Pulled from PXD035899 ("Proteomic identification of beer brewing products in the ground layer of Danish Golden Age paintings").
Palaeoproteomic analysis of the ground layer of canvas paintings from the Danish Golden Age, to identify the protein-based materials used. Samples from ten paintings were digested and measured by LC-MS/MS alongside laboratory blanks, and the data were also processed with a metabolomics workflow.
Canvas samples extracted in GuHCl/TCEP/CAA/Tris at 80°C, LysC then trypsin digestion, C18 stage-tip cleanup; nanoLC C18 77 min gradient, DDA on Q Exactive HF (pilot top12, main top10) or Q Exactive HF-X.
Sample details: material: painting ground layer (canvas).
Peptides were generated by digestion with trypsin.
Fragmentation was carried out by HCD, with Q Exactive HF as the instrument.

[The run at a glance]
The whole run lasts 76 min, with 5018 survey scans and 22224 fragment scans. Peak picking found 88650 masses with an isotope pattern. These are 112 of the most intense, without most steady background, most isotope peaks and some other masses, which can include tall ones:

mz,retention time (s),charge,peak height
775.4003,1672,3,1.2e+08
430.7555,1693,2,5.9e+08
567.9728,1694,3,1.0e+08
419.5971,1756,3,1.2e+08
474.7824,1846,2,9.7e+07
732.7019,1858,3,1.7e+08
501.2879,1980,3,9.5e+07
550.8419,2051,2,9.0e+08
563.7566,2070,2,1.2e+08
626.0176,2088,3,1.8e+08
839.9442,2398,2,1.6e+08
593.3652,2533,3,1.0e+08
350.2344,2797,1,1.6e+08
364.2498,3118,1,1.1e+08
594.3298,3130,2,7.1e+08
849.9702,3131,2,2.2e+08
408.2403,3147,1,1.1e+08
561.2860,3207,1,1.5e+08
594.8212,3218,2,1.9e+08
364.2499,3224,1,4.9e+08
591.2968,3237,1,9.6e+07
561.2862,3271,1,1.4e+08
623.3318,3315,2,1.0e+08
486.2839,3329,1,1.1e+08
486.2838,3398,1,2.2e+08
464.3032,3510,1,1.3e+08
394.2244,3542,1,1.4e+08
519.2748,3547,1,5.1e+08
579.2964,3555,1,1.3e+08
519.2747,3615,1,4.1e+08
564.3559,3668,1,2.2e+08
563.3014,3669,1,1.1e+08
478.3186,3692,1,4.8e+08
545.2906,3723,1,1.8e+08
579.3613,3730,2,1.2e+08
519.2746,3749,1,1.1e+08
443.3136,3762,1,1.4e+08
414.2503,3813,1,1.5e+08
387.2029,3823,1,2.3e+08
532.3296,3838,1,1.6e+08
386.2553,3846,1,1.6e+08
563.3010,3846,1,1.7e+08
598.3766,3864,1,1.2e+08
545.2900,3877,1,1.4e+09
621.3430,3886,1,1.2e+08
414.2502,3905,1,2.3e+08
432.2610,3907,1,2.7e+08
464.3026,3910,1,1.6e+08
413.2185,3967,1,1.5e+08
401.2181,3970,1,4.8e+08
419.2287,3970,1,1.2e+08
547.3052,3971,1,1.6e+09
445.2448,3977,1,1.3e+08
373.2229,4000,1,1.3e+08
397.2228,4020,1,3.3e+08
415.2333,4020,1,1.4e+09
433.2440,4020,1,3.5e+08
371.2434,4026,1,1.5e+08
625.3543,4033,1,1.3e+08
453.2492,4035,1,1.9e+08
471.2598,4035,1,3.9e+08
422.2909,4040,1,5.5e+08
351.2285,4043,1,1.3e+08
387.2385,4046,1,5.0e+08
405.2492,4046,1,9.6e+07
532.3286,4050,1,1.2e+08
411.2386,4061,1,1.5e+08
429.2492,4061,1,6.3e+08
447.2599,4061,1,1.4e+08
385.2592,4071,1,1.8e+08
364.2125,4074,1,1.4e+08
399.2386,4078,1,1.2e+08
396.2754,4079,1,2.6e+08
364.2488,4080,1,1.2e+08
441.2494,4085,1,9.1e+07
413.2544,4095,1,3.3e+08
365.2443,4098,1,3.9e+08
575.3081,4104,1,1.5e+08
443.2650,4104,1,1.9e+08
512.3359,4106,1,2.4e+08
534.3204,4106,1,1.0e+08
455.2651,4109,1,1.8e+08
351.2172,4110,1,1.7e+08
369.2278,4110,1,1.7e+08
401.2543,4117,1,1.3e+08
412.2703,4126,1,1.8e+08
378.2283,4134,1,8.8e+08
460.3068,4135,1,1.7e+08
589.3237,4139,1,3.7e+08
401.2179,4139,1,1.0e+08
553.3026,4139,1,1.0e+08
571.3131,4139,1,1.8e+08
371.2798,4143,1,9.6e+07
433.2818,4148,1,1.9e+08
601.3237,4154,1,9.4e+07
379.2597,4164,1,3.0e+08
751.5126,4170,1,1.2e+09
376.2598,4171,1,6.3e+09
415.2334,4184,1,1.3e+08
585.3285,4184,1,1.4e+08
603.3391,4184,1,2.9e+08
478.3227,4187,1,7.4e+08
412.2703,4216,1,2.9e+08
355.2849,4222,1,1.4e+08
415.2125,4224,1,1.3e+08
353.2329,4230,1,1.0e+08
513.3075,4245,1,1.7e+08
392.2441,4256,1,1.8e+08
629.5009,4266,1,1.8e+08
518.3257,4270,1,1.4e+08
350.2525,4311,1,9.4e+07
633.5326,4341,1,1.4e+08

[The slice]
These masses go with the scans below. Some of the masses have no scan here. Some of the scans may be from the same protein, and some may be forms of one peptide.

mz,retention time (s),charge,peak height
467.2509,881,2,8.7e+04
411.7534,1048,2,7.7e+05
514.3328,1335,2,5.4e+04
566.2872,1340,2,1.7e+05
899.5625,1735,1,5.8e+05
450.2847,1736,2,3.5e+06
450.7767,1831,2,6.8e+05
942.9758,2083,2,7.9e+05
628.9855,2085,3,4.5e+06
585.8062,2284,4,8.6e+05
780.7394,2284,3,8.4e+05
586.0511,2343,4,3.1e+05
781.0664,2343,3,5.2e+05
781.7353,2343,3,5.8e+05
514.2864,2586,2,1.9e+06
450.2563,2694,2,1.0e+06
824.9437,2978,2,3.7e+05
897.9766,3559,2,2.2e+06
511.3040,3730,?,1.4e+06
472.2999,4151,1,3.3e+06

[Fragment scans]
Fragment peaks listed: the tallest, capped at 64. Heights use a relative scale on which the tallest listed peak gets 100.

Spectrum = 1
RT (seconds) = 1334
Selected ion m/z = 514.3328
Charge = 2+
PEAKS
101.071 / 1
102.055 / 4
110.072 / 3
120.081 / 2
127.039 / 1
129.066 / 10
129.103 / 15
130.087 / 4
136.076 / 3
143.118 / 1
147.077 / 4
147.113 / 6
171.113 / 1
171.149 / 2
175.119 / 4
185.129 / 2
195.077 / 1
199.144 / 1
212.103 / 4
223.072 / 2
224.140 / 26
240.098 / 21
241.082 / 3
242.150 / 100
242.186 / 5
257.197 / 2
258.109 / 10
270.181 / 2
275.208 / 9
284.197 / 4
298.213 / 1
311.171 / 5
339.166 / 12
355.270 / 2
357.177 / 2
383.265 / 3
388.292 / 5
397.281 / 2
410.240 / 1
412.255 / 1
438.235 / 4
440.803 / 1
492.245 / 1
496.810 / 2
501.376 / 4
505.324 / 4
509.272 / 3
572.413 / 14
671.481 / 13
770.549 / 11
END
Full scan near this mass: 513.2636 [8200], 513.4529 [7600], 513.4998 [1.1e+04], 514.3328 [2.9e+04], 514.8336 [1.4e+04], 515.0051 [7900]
Peptide call: EQVVAIIKK
Chance of being right: 0.99
Source protein: Alcohol dehydrogenase 4 (ADH4, A6ZTT5, Saccharomyces cerevisiae)
Fragment assignments: [(101.071, "immonium Q"), (102.055, "a1"), (129.103, "y1-H2O"), (130.087, "y1-NH3"), (147.113, "y1"), (240.098, "b2-H2O"), (241.082, "b2-NH3"), (257.197, "y2-H2O"), (258.109, "b2"), (270.181, "int. VVA"), (275.208, "y2"), (284.197, "int. VAI"), (298.213, "int. AII"), (339.166, "b3-H2O"), (355.270, "int. IIK"), (357.177, "b3"), (383.265, "int. VVAI"), (388.292, "y3"), (397.281, "int. VAII"), (438.235, "b4-H2O"), (501.376, "y4"), (505.324, "precursor-H2O++"), (509.272, "b5-H2O"), (572.413, "y5"), (671.481, "y6"), (770.549, "y7")]

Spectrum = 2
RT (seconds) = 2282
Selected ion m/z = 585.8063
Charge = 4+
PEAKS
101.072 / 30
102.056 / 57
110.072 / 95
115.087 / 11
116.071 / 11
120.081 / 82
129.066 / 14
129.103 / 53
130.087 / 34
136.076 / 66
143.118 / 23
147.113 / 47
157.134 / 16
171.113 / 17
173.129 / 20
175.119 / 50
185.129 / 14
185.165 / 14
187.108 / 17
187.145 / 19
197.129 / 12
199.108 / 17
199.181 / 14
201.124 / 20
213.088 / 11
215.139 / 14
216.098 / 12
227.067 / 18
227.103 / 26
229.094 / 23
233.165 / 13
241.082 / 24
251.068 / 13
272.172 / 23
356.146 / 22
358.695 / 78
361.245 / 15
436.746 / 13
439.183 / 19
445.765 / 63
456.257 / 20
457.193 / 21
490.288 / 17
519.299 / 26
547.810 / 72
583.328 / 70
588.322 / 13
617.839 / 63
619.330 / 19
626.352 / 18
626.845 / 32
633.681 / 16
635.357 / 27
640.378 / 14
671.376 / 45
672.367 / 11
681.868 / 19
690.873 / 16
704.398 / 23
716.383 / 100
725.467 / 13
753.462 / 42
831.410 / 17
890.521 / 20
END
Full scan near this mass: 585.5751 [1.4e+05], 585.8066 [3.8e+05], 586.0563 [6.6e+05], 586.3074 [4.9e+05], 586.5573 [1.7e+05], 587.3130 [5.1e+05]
Peptide call: RLGEIALHFGASQEDPEETIK
Chance of being right: 0.99
Source protein: Alcohol dehydrogenase 4 (ADH4, A6ZTT5, Saccharomyces cerevisiae)
Fragment assignments: [(101.072, "immonium Q"), (102.056, "immonium E"), (110.072, "immonium H"), (120.081, "immonium F"), (129.066, "int. GA"), (129.103, "y1-H2O"), (130.087, "y1-NH3"), (143.118, "int. LG-CO"), (147.113, "y1"), (157.134, "int. IA-CO"), (171.113, "int. LG"), (185.129, "int. IA"), (187.145, "int. TI-CO"), (197.129, "int. TI-H2O"), (199.108, "int. PE-CO"), (213.088, "int. DP"), (215.139, "int. TI"), (216.098, "int. SQ"), (227.103, "int. PE"), (356.146, "int. PEE"), (358.695, "y6++"), (361.245, "y3"), (445.765, "b8++"), (456.257, "b4"), (457.193, "int. PEET"), (490.288, "y4"), (519.299, "b9++"), (547.810, "b10++"), (583.328, "b11++"), (617.839, "b12-H2O++"), (619.330, "y5"), (626.845, "b12++"), (640.378, "b6"), (681.868, "b13-H2O++"), (690.873, "b13++"), (716.383, "y6"), (725.467, "a7"), (753.462, "b7"), (831.410, "y7"), (890.521, "b8")]

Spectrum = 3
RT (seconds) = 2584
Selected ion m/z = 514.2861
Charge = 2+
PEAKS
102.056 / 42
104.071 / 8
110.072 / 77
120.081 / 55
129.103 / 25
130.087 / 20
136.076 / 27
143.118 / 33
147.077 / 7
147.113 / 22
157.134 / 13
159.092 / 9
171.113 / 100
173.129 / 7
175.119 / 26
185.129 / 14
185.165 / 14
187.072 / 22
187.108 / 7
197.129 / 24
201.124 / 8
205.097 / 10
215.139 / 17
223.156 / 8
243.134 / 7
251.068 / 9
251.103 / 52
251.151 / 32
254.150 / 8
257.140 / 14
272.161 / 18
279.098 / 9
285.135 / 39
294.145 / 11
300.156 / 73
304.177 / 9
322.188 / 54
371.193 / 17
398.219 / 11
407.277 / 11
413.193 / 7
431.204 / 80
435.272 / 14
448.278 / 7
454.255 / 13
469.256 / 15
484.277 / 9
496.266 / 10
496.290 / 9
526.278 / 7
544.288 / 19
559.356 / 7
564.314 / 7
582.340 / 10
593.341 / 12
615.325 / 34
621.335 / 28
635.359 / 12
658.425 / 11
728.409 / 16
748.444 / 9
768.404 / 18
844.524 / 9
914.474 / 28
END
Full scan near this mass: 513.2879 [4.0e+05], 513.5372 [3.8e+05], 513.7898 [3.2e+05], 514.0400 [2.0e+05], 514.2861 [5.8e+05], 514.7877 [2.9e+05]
Peptide call: LGEIALHFGA
Chance of being right: 0.99
Source protein: Alcohol dehydrogenase 4 (ADH4, A6ZTT5, Saccharomyces cerevisiae)
Fragment assignments: [(102.056, "immonium E"), (110.072, "immonium H"), (120.081, "immonium F"), (143.118, "a2"), (147.077, "y2"), (157.134, "int. IA-CO"), (171.113, "b2"), (185.129, "int. IA"), (187.072, "int. GE"), (205.097, "int. FG"), (215.139, "int. EI-CO"), (223.156, "int. LH-CO"), (243.134, "int. EI"), (251.151, "int. LH"), (257.140, "int. HF-CO"), (272.161, "a3"), (285.135, "int. HF"), (294.145, "y3"), (300.156, "b3"), (322.188, "int. ALH"), (371.193, "int. GEIA"), (398.219, "int. LHF"), (413.193, "y4-H2O"), (431.204, "y4"), (435.272, "int. IALH"), (469.256, "int. ALHF"), (484.277, "b5"), (544.288, "y5"), (615.325, "y6"), (728.409, "y7"), (914.474, "y9")]

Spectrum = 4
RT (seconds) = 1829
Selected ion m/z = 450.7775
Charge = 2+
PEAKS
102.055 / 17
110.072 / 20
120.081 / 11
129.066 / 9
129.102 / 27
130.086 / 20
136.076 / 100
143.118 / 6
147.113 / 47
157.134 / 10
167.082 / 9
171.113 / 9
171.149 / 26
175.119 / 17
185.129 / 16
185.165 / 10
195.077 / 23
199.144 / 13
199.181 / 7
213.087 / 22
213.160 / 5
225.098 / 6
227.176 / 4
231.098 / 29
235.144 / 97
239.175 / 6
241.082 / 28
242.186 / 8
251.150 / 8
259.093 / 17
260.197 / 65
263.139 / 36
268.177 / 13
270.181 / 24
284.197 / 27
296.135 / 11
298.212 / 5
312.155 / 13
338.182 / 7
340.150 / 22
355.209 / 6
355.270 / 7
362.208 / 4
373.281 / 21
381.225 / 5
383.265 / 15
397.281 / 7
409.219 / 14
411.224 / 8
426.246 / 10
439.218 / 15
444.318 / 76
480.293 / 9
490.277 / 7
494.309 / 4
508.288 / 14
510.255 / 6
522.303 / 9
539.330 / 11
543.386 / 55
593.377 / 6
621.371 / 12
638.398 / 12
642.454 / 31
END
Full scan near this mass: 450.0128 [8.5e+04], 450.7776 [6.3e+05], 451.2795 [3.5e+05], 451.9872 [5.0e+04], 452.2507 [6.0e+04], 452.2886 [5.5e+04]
Peptide call: EQ(deam)VVAIIK
Chance of being right: 0.98
Source protein: Alcohol dehydrogenase 4 (ADH4, A6ZTT5, Saccharomyces cerevisiae)
Fragment assignments: [(102.055, "a1"), (129.102, "y1-H2O"), (130.086, "y1-NH3"), (147.113, "y1"), (231.098, "a2"), (241.082, "b2-H2O"), (242.186, "y2-H2O"), (259.093, "b2"), (260.197, "y2"), (270.181, "int. VVA"), (284.197, "int. VAI"), (298.212, "int. AII"), (340.150, "b3-H2O"), (355.270, "y3-H2O"), (373.281, "y3"), (383.265, "int. VVAI"), (397.281, "int. VAII"), (439.218, "b4-H2O"), (444.318, "y4"), (510.255, "b5-H2O"), (543.386, "y5"), (642.454, "y6")]

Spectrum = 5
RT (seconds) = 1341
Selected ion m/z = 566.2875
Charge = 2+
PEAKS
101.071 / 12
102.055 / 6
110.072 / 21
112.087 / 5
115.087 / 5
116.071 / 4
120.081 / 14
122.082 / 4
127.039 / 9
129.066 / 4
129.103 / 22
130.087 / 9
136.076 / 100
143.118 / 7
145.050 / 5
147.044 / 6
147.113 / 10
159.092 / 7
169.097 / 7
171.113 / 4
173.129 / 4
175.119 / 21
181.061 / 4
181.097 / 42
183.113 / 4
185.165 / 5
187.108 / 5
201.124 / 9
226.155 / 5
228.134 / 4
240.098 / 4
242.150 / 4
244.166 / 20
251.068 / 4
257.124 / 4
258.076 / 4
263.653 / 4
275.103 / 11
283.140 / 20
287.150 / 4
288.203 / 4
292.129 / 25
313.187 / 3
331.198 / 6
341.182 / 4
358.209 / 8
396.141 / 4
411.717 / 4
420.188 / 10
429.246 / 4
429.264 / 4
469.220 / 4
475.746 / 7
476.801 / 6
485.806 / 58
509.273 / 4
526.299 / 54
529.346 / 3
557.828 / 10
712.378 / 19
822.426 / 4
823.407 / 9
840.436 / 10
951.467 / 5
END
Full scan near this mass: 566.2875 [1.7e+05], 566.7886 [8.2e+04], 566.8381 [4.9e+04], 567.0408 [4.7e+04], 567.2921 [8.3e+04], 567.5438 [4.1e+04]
Peptide call: YQQWPANPK
Chance of being right: 0.99
Source protein: Bifunctional inhibitor/plant lipid transfer protein/seed storage helical domain-containing protein (LOC778388, A0A3B5ZQG9, Triticum aestivum)
Fragment assignments: [(101.071, "immonium Q"), (129.103, "y1-H2O"), (130.087, "y1-NH3"), (136.076, "immonium Y"), (147.113, "y1"), (159.092, "immonium W"), (169.097, "int. PA"), (226.155, "y2-H2O"), (244.166, "y2"), (257.124, "int. QQ"), (263.653, "y5++"), (275.103, "b2-NH3"), (283.140, "int. PAN"), (292.129, "b2"), (341.182, "y3-NH3"), (358.209, "y3"), (420.188, "b3"), (429.246, "y4"), (469.220, "int. WPAN"), (509.273, "y5-NH3"), (526.299, "y5"), (712.378, "y6"), (823.407, "y7-NH3"), (840.436, "y7"), (951.467, "y8-NH3")]

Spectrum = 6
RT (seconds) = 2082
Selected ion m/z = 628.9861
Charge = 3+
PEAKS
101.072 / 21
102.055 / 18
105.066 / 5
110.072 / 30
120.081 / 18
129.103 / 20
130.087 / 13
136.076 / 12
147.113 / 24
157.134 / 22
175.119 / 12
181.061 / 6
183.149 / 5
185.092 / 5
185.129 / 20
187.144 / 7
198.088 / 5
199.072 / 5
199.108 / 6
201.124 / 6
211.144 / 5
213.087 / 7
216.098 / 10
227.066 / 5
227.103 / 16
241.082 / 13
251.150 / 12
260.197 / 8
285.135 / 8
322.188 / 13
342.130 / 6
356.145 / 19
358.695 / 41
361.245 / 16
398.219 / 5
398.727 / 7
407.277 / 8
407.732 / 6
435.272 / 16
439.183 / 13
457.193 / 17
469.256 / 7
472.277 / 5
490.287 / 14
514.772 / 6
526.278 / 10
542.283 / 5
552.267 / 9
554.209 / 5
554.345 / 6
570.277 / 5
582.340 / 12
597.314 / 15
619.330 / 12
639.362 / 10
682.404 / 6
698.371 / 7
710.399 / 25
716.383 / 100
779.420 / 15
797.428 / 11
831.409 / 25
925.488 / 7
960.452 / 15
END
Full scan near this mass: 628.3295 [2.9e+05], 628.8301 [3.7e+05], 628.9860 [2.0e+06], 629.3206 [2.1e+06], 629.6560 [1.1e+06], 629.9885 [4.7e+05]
Compared with scan 2, this peptide measures about 455.26 Da lighter. The peaks in common include scan 2's y1, y3, y4, y5, y6, y6++ and y7. Moved by the same mass: that scan's b8 to 435.272 (b4 here).
Peptide call: IALHFGASQEDPEETIK
Chance of being right: 0.99
Source protein: Alcohol dehydrogenase 4 (ADH4, A6ZTT5, Saccharomyces cerevisiae)
Fragment assignments: [(101.072, "immonium Q"), (102.055, "immonium E"), (110.072, "immonium H"), (120.081, "immonium F"), (129.103, "y1-H2O"), (130.087, "y1-NH3"), (147.113, "y1"), (157.134, "a2"), (185.092, "int. DP-CO"), (185.129, "b2"), (198.088, "int. SQ-H2O"), (199.108, "int. PE-CO"), (213.087, "int. DP"), (216.098, "int. SQ"), (227.103, "int. PE"), (251.150, "int. LH"), (260.197, "y2"), (285.135, "int. HF"), (322.188, "int. ALH"), (342.130, "int. EDP"), (356.145, "int. PEE"), (358.695, "y6++"), (361.245, "y3"), (398.219, "int. LHF"), (407.277, "a4"), (435.272, "b4"), (457.193, "int. PEET"), (469.256, "int. ALHF"), (472.277, "y4-H2O"), (490.287, "y4"), (554.345, "a5"), (570.277, "int. PEETI"), (582.340, "b5"), (619.330, "y5"), (639.362, "b6"), (682.404, "a7"), (698.371, "y6-H2O"), (710.399, "b7"), (716.383, "y6"), (779.420, "b8-H2O"), (797.428, "b8"), (831.409, "y7"), (925.488, "b9"), (960.452, "y8")]

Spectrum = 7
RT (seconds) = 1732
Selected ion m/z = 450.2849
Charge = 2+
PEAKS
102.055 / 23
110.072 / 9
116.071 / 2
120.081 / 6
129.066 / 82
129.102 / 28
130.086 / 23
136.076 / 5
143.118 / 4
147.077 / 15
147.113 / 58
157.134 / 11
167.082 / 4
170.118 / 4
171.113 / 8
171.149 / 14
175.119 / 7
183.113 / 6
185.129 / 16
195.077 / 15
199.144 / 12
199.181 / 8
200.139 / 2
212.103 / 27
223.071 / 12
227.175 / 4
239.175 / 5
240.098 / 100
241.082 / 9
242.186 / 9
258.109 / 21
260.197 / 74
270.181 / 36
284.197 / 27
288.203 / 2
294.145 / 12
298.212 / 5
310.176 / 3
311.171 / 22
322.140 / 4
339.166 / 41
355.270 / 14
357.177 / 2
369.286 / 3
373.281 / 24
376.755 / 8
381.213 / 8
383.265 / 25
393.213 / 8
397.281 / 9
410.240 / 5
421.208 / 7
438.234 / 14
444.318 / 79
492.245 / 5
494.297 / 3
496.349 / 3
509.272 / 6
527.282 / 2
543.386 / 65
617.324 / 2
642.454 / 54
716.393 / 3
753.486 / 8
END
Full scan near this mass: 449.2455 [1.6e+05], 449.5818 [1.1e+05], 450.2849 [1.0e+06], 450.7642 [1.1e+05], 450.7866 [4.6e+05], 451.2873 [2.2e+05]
Against scan 4, the neutral mass is about 0.99 Da lighter. Shared peaks include scan 4's y1, y2, y3, y4, y5 and y6. Moved by the same mass: scan 4's b2 to 258.109.
Peptide call: EQVVAIIK
Chance of being right: 0.99
Source protein: Alcohol dehydrogenase 4 (ADH4, A6ZTT5, Saccharomyces cerevisiae)
Fragment assignments: [(102.055, "a1"), (129.102, "y1-H2O"), (130.086, "y1-NH3"), (143.118, "int. VA-CO"), (147.113, "y1"), (157.134, "int. AI-CO"), (171.113, "int. VA"), (171.149, "int. VV-CO"), (185.129, "int. AI"), (199.144, "int. VV"), (199.181, "int. II-CO"), (227.175, "int. II"), (240.098, "b2-H2O"), (241.082, "b2-NH3"), (242.186, "y2-H2O"), (258.109, "b2"), (260.197, "y2"), (270.181, "int. VVA"), (284.197, "int. VAI"), (298.212, "int. AII"), (339.166, "b3-H2O"), (355.270, "y3-H2O"), (357.177, "b3"), (373.281, "y3"), (383.265, "int. VVAI"), (397.281, "int. VAII"), (438.234, "b4-H2O"), (444.318, "y4"), (509.272, "b5-H2O"), (527.282, "b5"), (543.386, "y5"), (642.454, "y6"), (753.486, "y7-NH3")]

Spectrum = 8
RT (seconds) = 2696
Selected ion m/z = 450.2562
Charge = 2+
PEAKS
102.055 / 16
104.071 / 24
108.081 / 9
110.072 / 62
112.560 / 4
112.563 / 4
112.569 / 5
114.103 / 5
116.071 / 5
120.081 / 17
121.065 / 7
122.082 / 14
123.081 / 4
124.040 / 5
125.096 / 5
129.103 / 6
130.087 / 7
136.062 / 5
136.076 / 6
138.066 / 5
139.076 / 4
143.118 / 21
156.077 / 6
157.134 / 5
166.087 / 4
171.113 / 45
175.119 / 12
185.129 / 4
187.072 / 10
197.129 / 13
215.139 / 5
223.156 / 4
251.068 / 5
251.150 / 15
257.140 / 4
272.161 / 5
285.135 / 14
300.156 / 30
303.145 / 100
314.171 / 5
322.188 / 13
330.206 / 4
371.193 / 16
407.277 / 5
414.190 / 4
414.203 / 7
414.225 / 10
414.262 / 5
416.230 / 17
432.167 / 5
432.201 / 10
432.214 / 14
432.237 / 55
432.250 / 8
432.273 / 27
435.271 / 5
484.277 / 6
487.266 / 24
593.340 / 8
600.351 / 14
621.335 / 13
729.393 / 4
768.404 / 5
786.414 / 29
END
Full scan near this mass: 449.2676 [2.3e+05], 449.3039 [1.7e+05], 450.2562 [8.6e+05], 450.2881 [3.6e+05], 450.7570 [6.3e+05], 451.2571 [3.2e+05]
Compared with scan 3, the neutral mass is about 128.06 Da lighter. Shared peaks include scan 3's b2, b3 and b5. Shifted by that mass: scan 3's y3 to 166.087 (y1 here), y4 to 303.145 (y2 here), y5 to 416.230 (y3 here), y6 to 487.266 (y4 here), y7 to 600.351 (y5 here).
Peptide call: LGEIALHF
Chance of being right: 0.99
Source protein: Alcohol dehydrogenase 4 (ADH4, A6ZTT5, Saccharomyces cerevisiae)
Fragment assignments: [(102.055, "immonium E"), (110.072, "immonium H"), (120.081, "immonium F"), (143.118, "a2"), (157.134, "int. IA-CO"), (166.087, "y1"), (171.113, "b2"), (185.129, "int. IA"), (187.072, "int. GE"), (223.156, "int. LH-CO"), (251.150, "int. LH"), (272.161, "a3"), (285.135, "y2-H2O"), (300.156, "b3"), (303.145, "y2"), (314.171, "int. EIA"), (322.188, "int. ALH"), (371.193, "int. GEIA"), (416.230, "y3"), (435.271, "int. IALH"), (484.277, "b5"), (487.266, "y4"), (600.351, "y5"), (729.393, "y6"), (768.404, "y7-H2O"), (786.414, "y7")]

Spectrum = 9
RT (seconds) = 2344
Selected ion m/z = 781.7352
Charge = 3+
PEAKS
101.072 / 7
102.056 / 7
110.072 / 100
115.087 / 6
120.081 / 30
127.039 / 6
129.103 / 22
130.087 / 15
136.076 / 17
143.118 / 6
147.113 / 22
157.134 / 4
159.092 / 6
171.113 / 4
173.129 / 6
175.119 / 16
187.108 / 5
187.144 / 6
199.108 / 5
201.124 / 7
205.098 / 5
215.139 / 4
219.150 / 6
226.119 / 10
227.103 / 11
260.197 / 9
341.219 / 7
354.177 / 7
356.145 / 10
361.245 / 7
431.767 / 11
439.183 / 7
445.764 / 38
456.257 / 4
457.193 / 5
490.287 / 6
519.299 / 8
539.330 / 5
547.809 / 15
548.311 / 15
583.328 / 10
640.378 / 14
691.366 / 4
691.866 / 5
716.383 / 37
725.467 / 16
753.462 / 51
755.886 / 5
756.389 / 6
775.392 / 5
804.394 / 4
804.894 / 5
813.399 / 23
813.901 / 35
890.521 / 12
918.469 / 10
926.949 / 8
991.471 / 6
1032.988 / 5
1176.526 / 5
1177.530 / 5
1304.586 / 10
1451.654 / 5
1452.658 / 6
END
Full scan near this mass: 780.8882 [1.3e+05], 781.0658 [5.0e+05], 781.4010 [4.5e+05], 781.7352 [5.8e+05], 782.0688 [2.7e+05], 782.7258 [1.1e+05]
Peptide call: RLGEIALHFGASQ(deam)EDPEETIK selected as M+2
Chance of being right: 0.90
Source protein: Alcohol dehydrogenase 4 (ADH4, A6ZTT5, Saccharomyces cerevisiae)
Fragment assignments: [(102.056, "immonium E"), (110.072, "immonium H"), (120.081, "immonium F"), (129.103, "y1-H2O"), (130.087, "y1-NH3"), (143.118, "int. LG-CO"), (147.113, "y1"), (171.113, "int. LG"), (187.144, "int. TI-CO"), (199.108, "int. PE-CO"), (205.098, "int. FG"), (215.139, "int. TI"), (227.103, "int. PE"), (260.197, "y2"), (356.145, "int. PEE"), (361.245, "y3"), (445.764, "b8++"), (456.257, "b4"), (457.193, "int. PEET"), (490.287, "y4"), (519.299, "b9++"), (547.809, "b10++"), (548.311, "b10++ iso1"), (583.328, "b11++"), (640.378, "b6"), (691.366, "b13++"), (691.866, "b13++ iso1"), (716.383, "y6"), (725.467, "a7"), (753.462, "b7"), (755.886, "b14++"), (756.389, "b14++ iso1"), (775.392, "precursor-NH3+++"), (804.394, "b15-H2O++"), (804.894, "b15-NH3++"), (813.399, "b15++"), (813.901, "b15++ iso1"), (890.521, "b8"), (1032.988, "b19-NH3++"), (1176.526, "y10"), (1177.530, "y10 iso1"), (1304.586, "y12"), (1451.654, "y13"), (1452.658, "y13 iso1")]

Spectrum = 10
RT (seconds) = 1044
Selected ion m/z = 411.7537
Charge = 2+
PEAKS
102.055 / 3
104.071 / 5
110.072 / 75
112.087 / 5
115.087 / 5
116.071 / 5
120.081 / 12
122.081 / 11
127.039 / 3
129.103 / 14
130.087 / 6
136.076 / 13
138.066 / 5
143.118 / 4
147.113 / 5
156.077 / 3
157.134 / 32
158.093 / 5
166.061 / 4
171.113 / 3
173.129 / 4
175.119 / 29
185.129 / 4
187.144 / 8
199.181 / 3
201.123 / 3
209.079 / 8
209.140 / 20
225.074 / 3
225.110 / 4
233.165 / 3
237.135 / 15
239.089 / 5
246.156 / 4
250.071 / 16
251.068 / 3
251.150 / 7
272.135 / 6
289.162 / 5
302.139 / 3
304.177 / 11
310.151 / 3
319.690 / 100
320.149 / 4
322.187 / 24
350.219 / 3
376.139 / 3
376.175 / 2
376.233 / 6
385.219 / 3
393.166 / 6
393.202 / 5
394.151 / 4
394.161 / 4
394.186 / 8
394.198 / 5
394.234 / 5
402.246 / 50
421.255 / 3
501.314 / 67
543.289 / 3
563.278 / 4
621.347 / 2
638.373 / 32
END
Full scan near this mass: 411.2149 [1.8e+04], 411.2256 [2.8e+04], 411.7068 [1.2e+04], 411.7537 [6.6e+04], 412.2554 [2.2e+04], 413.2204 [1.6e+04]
Peptide call: ALHVLNR
Chance of being right: 0.98
Source protein: Alcohol dehydrogenase 4 (ADH4, A6ZTT5, Saccharomyces cerevisiae)
Fragment assignments: [(110.072, "immonium H"), (112.087, "immonium R-NH3"), (157.134, "a2"), (158.093, "y1-NH3"), (175.119, "y1"), (185.129, "b2"), (209.140, "int. HV-CO"), (237.135, "int. HV"), (251.150, "int. LH"), (272.135, "y2-NH3"), (289.162, "y2"), (304.177, "b3-H2O"), (319.690, "y5++"), (322.187, "b3"), (350.219, "int. LHV"), (376.233, "y6++"), (385.219, "y3-NH3"), (402.246, "y3"), (421.255, "b4"), (501.314, "y4"), (621.347, "y5-NH3"), (638.373, "y5")]

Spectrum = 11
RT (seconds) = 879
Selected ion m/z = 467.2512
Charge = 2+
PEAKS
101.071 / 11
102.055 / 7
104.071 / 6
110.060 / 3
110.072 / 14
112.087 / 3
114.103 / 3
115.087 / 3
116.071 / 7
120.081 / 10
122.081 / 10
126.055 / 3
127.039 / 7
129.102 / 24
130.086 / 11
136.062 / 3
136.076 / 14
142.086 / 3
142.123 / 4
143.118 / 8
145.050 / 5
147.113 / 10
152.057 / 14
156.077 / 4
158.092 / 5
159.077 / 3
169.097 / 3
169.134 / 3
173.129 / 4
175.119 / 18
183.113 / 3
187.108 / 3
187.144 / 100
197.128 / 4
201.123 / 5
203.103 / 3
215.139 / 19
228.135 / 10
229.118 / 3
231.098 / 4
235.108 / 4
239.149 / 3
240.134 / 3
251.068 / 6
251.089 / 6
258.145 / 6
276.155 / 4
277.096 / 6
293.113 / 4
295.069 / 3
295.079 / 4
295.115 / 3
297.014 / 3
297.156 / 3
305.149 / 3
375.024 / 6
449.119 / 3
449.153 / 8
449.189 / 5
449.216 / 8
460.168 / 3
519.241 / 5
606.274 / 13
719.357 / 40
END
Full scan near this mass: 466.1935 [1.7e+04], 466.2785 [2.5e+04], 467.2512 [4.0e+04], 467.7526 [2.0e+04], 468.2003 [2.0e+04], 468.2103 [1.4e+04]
Peptide call: TIISNEEK
Chance of being right: 0.99
Source protein: Alcohol dehydrogenase 4 (ADH4, A6ZTT5, Saccharomyces cerevisiae)
Fragment assignments: [(102.055, "immonium E"), (129.102, "y1-H2O"), (130.086, "y1-NH3"), (147.113, "y1"), (187.144, "a2"), (197.128, "b2-H2O"), (215.139, "b2"), (258.145, "y2-H2O"), (276.155, "y2"), (460.168, "int. SNEE"), (519.241, "y4"), (606.274, "y5"), (719.357, "y6")]

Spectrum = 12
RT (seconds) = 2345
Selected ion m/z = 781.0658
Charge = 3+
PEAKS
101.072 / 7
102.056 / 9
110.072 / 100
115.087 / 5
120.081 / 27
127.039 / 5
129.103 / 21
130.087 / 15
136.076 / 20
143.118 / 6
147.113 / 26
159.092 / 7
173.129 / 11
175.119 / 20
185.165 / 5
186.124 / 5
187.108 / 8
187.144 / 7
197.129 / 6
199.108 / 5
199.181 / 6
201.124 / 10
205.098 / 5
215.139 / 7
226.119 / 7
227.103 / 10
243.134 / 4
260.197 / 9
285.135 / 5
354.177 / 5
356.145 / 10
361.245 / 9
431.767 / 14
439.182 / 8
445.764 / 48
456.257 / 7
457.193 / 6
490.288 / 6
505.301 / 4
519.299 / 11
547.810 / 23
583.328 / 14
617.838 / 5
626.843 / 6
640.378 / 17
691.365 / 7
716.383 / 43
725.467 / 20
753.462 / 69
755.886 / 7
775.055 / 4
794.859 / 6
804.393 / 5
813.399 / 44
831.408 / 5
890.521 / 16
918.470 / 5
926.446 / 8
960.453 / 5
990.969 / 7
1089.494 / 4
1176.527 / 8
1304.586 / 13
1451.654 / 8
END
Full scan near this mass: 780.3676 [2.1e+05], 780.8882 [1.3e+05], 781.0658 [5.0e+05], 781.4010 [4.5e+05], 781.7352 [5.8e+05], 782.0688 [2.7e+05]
Against scan 2, this peptide measures about 0.98 Da heavier. Shared peaks include scan 2's b10++, b11++, b12++, y1, y3, y4, y6 and y7. Moved by the same mass, divided by the ion's charge: that scan's b13++ to 691.365.
Peptide call: RLGEIALHFGASQ(deam)EDPEETIK
Chance of being right: 0.99
Source protein: Alcohol dehydrogenase 4 (ADH4, A6ZTT5, Saccharomyces cerevisiae)
Fragment assignments: [(102.056, "immonium E"), (110.072, "immonium H"), (120.081, "immonium F"), (129.103, "y1-H2O"), (130.087, "y1-NH3"), (147.113, "y1"), (187.144, "int. TI-CO"), (197.129, "int. TI-H2O"), (199.108, "int. PE-CO"), (205.098, "int. FG"), (215.139, "int. TI"), (227.103, "int. PE"), (243.134, "int. EI"), (260.197, "y2"), (285.135, "int. HF"), (356.145, "int. PEE"), (361.245, "y3"), (445.764, "b8++"), (456.257, "b4"), (457.193, "int. PEET"), (490.288, "y4"), (519.299, "b9++"), (547.810, "b10++"), (583.328, "b11++"), (617.838, "b12-H2O++"), (626.843, "b12++"), (640.378, "b6"), (691.365, "b13++"), (716.383, "y6"), (725.467, "a7"), (753.462, "b7"), (755.886, "b14++"), (775.055, "precursor-H2O+++"), (794.859, "y14++"), (804.393, "b15-H2O++"), (813.399, "b15++"), (831.408, "y7"), (890.521, "b8"), (926.446, "b17++"), (960.453, "y8"), (990.969, "b18++"), (1089.494, "y9"), (1176.527, "y10"), (1304.586, "y12"), (1451.654, "y13")]

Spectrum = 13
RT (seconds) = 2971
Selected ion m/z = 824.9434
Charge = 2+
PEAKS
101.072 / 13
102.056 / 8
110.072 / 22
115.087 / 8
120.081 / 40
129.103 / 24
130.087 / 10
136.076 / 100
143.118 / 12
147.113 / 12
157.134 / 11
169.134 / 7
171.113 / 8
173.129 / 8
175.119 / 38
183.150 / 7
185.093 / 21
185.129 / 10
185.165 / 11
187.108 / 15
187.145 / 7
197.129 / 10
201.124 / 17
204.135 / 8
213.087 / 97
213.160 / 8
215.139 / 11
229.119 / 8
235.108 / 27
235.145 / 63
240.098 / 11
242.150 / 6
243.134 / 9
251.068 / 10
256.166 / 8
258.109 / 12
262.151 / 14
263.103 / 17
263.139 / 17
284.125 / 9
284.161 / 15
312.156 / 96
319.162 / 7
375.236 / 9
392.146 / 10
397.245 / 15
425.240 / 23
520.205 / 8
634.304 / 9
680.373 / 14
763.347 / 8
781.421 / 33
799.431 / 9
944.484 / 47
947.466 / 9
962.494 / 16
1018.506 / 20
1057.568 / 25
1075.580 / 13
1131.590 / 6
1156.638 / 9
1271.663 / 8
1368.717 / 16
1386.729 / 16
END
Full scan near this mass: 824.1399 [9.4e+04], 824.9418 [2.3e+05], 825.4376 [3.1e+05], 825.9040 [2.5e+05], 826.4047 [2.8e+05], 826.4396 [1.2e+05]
Peptide call: no reliable match

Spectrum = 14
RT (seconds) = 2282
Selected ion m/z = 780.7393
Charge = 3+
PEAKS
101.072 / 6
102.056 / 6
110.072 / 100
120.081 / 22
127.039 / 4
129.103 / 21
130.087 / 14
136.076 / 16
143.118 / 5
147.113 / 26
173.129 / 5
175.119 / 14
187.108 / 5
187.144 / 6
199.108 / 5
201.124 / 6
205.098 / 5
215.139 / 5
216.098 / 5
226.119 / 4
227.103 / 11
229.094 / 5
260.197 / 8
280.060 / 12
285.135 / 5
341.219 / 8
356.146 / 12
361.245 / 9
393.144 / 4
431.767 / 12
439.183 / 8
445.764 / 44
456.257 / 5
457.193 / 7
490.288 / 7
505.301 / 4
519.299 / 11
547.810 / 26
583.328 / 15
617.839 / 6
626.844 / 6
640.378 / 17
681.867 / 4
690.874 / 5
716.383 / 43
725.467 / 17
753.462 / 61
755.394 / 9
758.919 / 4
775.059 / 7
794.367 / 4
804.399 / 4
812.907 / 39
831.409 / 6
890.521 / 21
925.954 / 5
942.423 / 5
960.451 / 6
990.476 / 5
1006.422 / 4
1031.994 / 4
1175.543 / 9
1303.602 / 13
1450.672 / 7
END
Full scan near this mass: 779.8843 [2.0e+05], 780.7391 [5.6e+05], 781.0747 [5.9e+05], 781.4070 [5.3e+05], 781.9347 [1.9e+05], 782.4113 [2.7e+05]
The same neutral mass as scan 2, in a different charge state and at about the same time. Shared peaks include scan 2's b11++, b12++, b13++, y1, y3, y4, y6 and y7.
Peptide call: RLGEIALHFGASQEDPEETIK
Chance of being right: 0.99
Source protein: Alcohol dehydrogenase 4 (ADH4, A6ZTT5, Saccharomyces cerevisiae)
Fragment assignments: [(101.072, "immonium Q"), (102.056, "immonium E"), (110.072, "immonium H"), (120.081, "immonium F"), (129.103, "y1-H2O"), (130.087, "y1-NH3"), (147.113, "y1"), (187.144, "int. TI-CO"), (199.108, "int. PE-CO"), (205.098, "int. FG"), (215.139, "int. TI"), (216.098, "int. SQ"), (227.103, "int. PE"), (260.197, "y2"), (285.135, "int. HF"), (356.146, "int. PEE"), (361.245, "y3"), (445.764, "b8++"), (456.257, "b4"), (457.193, "int. PEET"), (490.288, "y4"), (519.299, "b9++"), (547.810, "b10++"), (583.328, "b11++"), (617.839, "b12-H2O++"), (626.844, "b12++"), (640.378, "b6"), (681.867, "b13-H2O++"), (690.874, "b13++"), (716.383, "y6"), (725.467, "a7"), (753.462, "b7"), (755.394, "b14++"), (775.059, "precursor-NH3+++"), (794.367, "y14++"), (804.399, "b15-NH3++"), (812.907, "b15++"), (831.409, "y7"), (890.521, "b8"), (925.954, "b17++"), (960.451, "y8"), (990.476, "b18++"), (1031.994, "b19-H2O++"), (1175.543, "y10"), (1303.602, "y12"), (1450.672, "y13")]

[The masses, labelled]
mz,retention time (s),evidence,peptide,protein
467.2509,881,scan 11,TIISNEEK,ADH4
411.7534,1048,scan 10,ALHVLNR,ADH4
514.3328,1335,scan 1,EQVVAIIKK,ADH4
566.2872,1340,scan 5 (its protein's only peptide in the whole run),YQQWPANPK,Bifunctional inhibitor/plant lipid transfer protein/seed storage helical domain-containing protein (A0A3B5ZQG9) (rests on one peptide)
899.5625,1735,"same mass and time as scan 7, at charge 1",EQVVAIIK,ADH4
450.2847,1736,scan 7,EQVVAIIK,ADH4
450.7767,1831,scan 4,EQ(deam)VVAIIK,ADH4
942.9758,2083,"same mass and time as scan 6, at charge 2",IALHFGASQEDPEETIK,ADH4
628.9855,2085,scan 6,IALHFGASQEDPEETIK,ADH4
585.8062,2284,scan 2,RLGEIALHFGASQEDPEETIK,ADH4
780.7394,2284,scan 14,RLGEIALHFGASQEDPEETIK,ADH4
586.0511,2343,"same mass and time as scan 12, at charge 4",RLGEIALHFGASQ(deam)EDPEETIK,ADH4
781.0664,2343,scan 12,RLGEIALHFGASQ(deam)EDPEETIK,ADH4
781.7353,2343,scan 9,RLGEIALHFGASQ(deam)EDPEETIK selected as M+2,ADH4
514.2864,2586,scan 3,LGEIALHFGA,ADH4
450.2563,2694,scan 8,LGEIALHF,ADH4
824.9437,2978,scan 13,not assigned,-
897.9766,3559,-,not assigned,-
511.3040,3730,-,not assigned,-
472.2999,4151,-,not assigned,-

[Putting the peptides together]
- Scans 1, 2, 3, 4, 6, 7, 8, 9, 10, 11, 12 and 14: 8 peptides of Alcohol dehydrogenase 4 (ADH4, A6ZTT5, Saccharomyces cerevisiae). These scans cover residues 151-158, 302-329 and 370-378 of its 382 residues.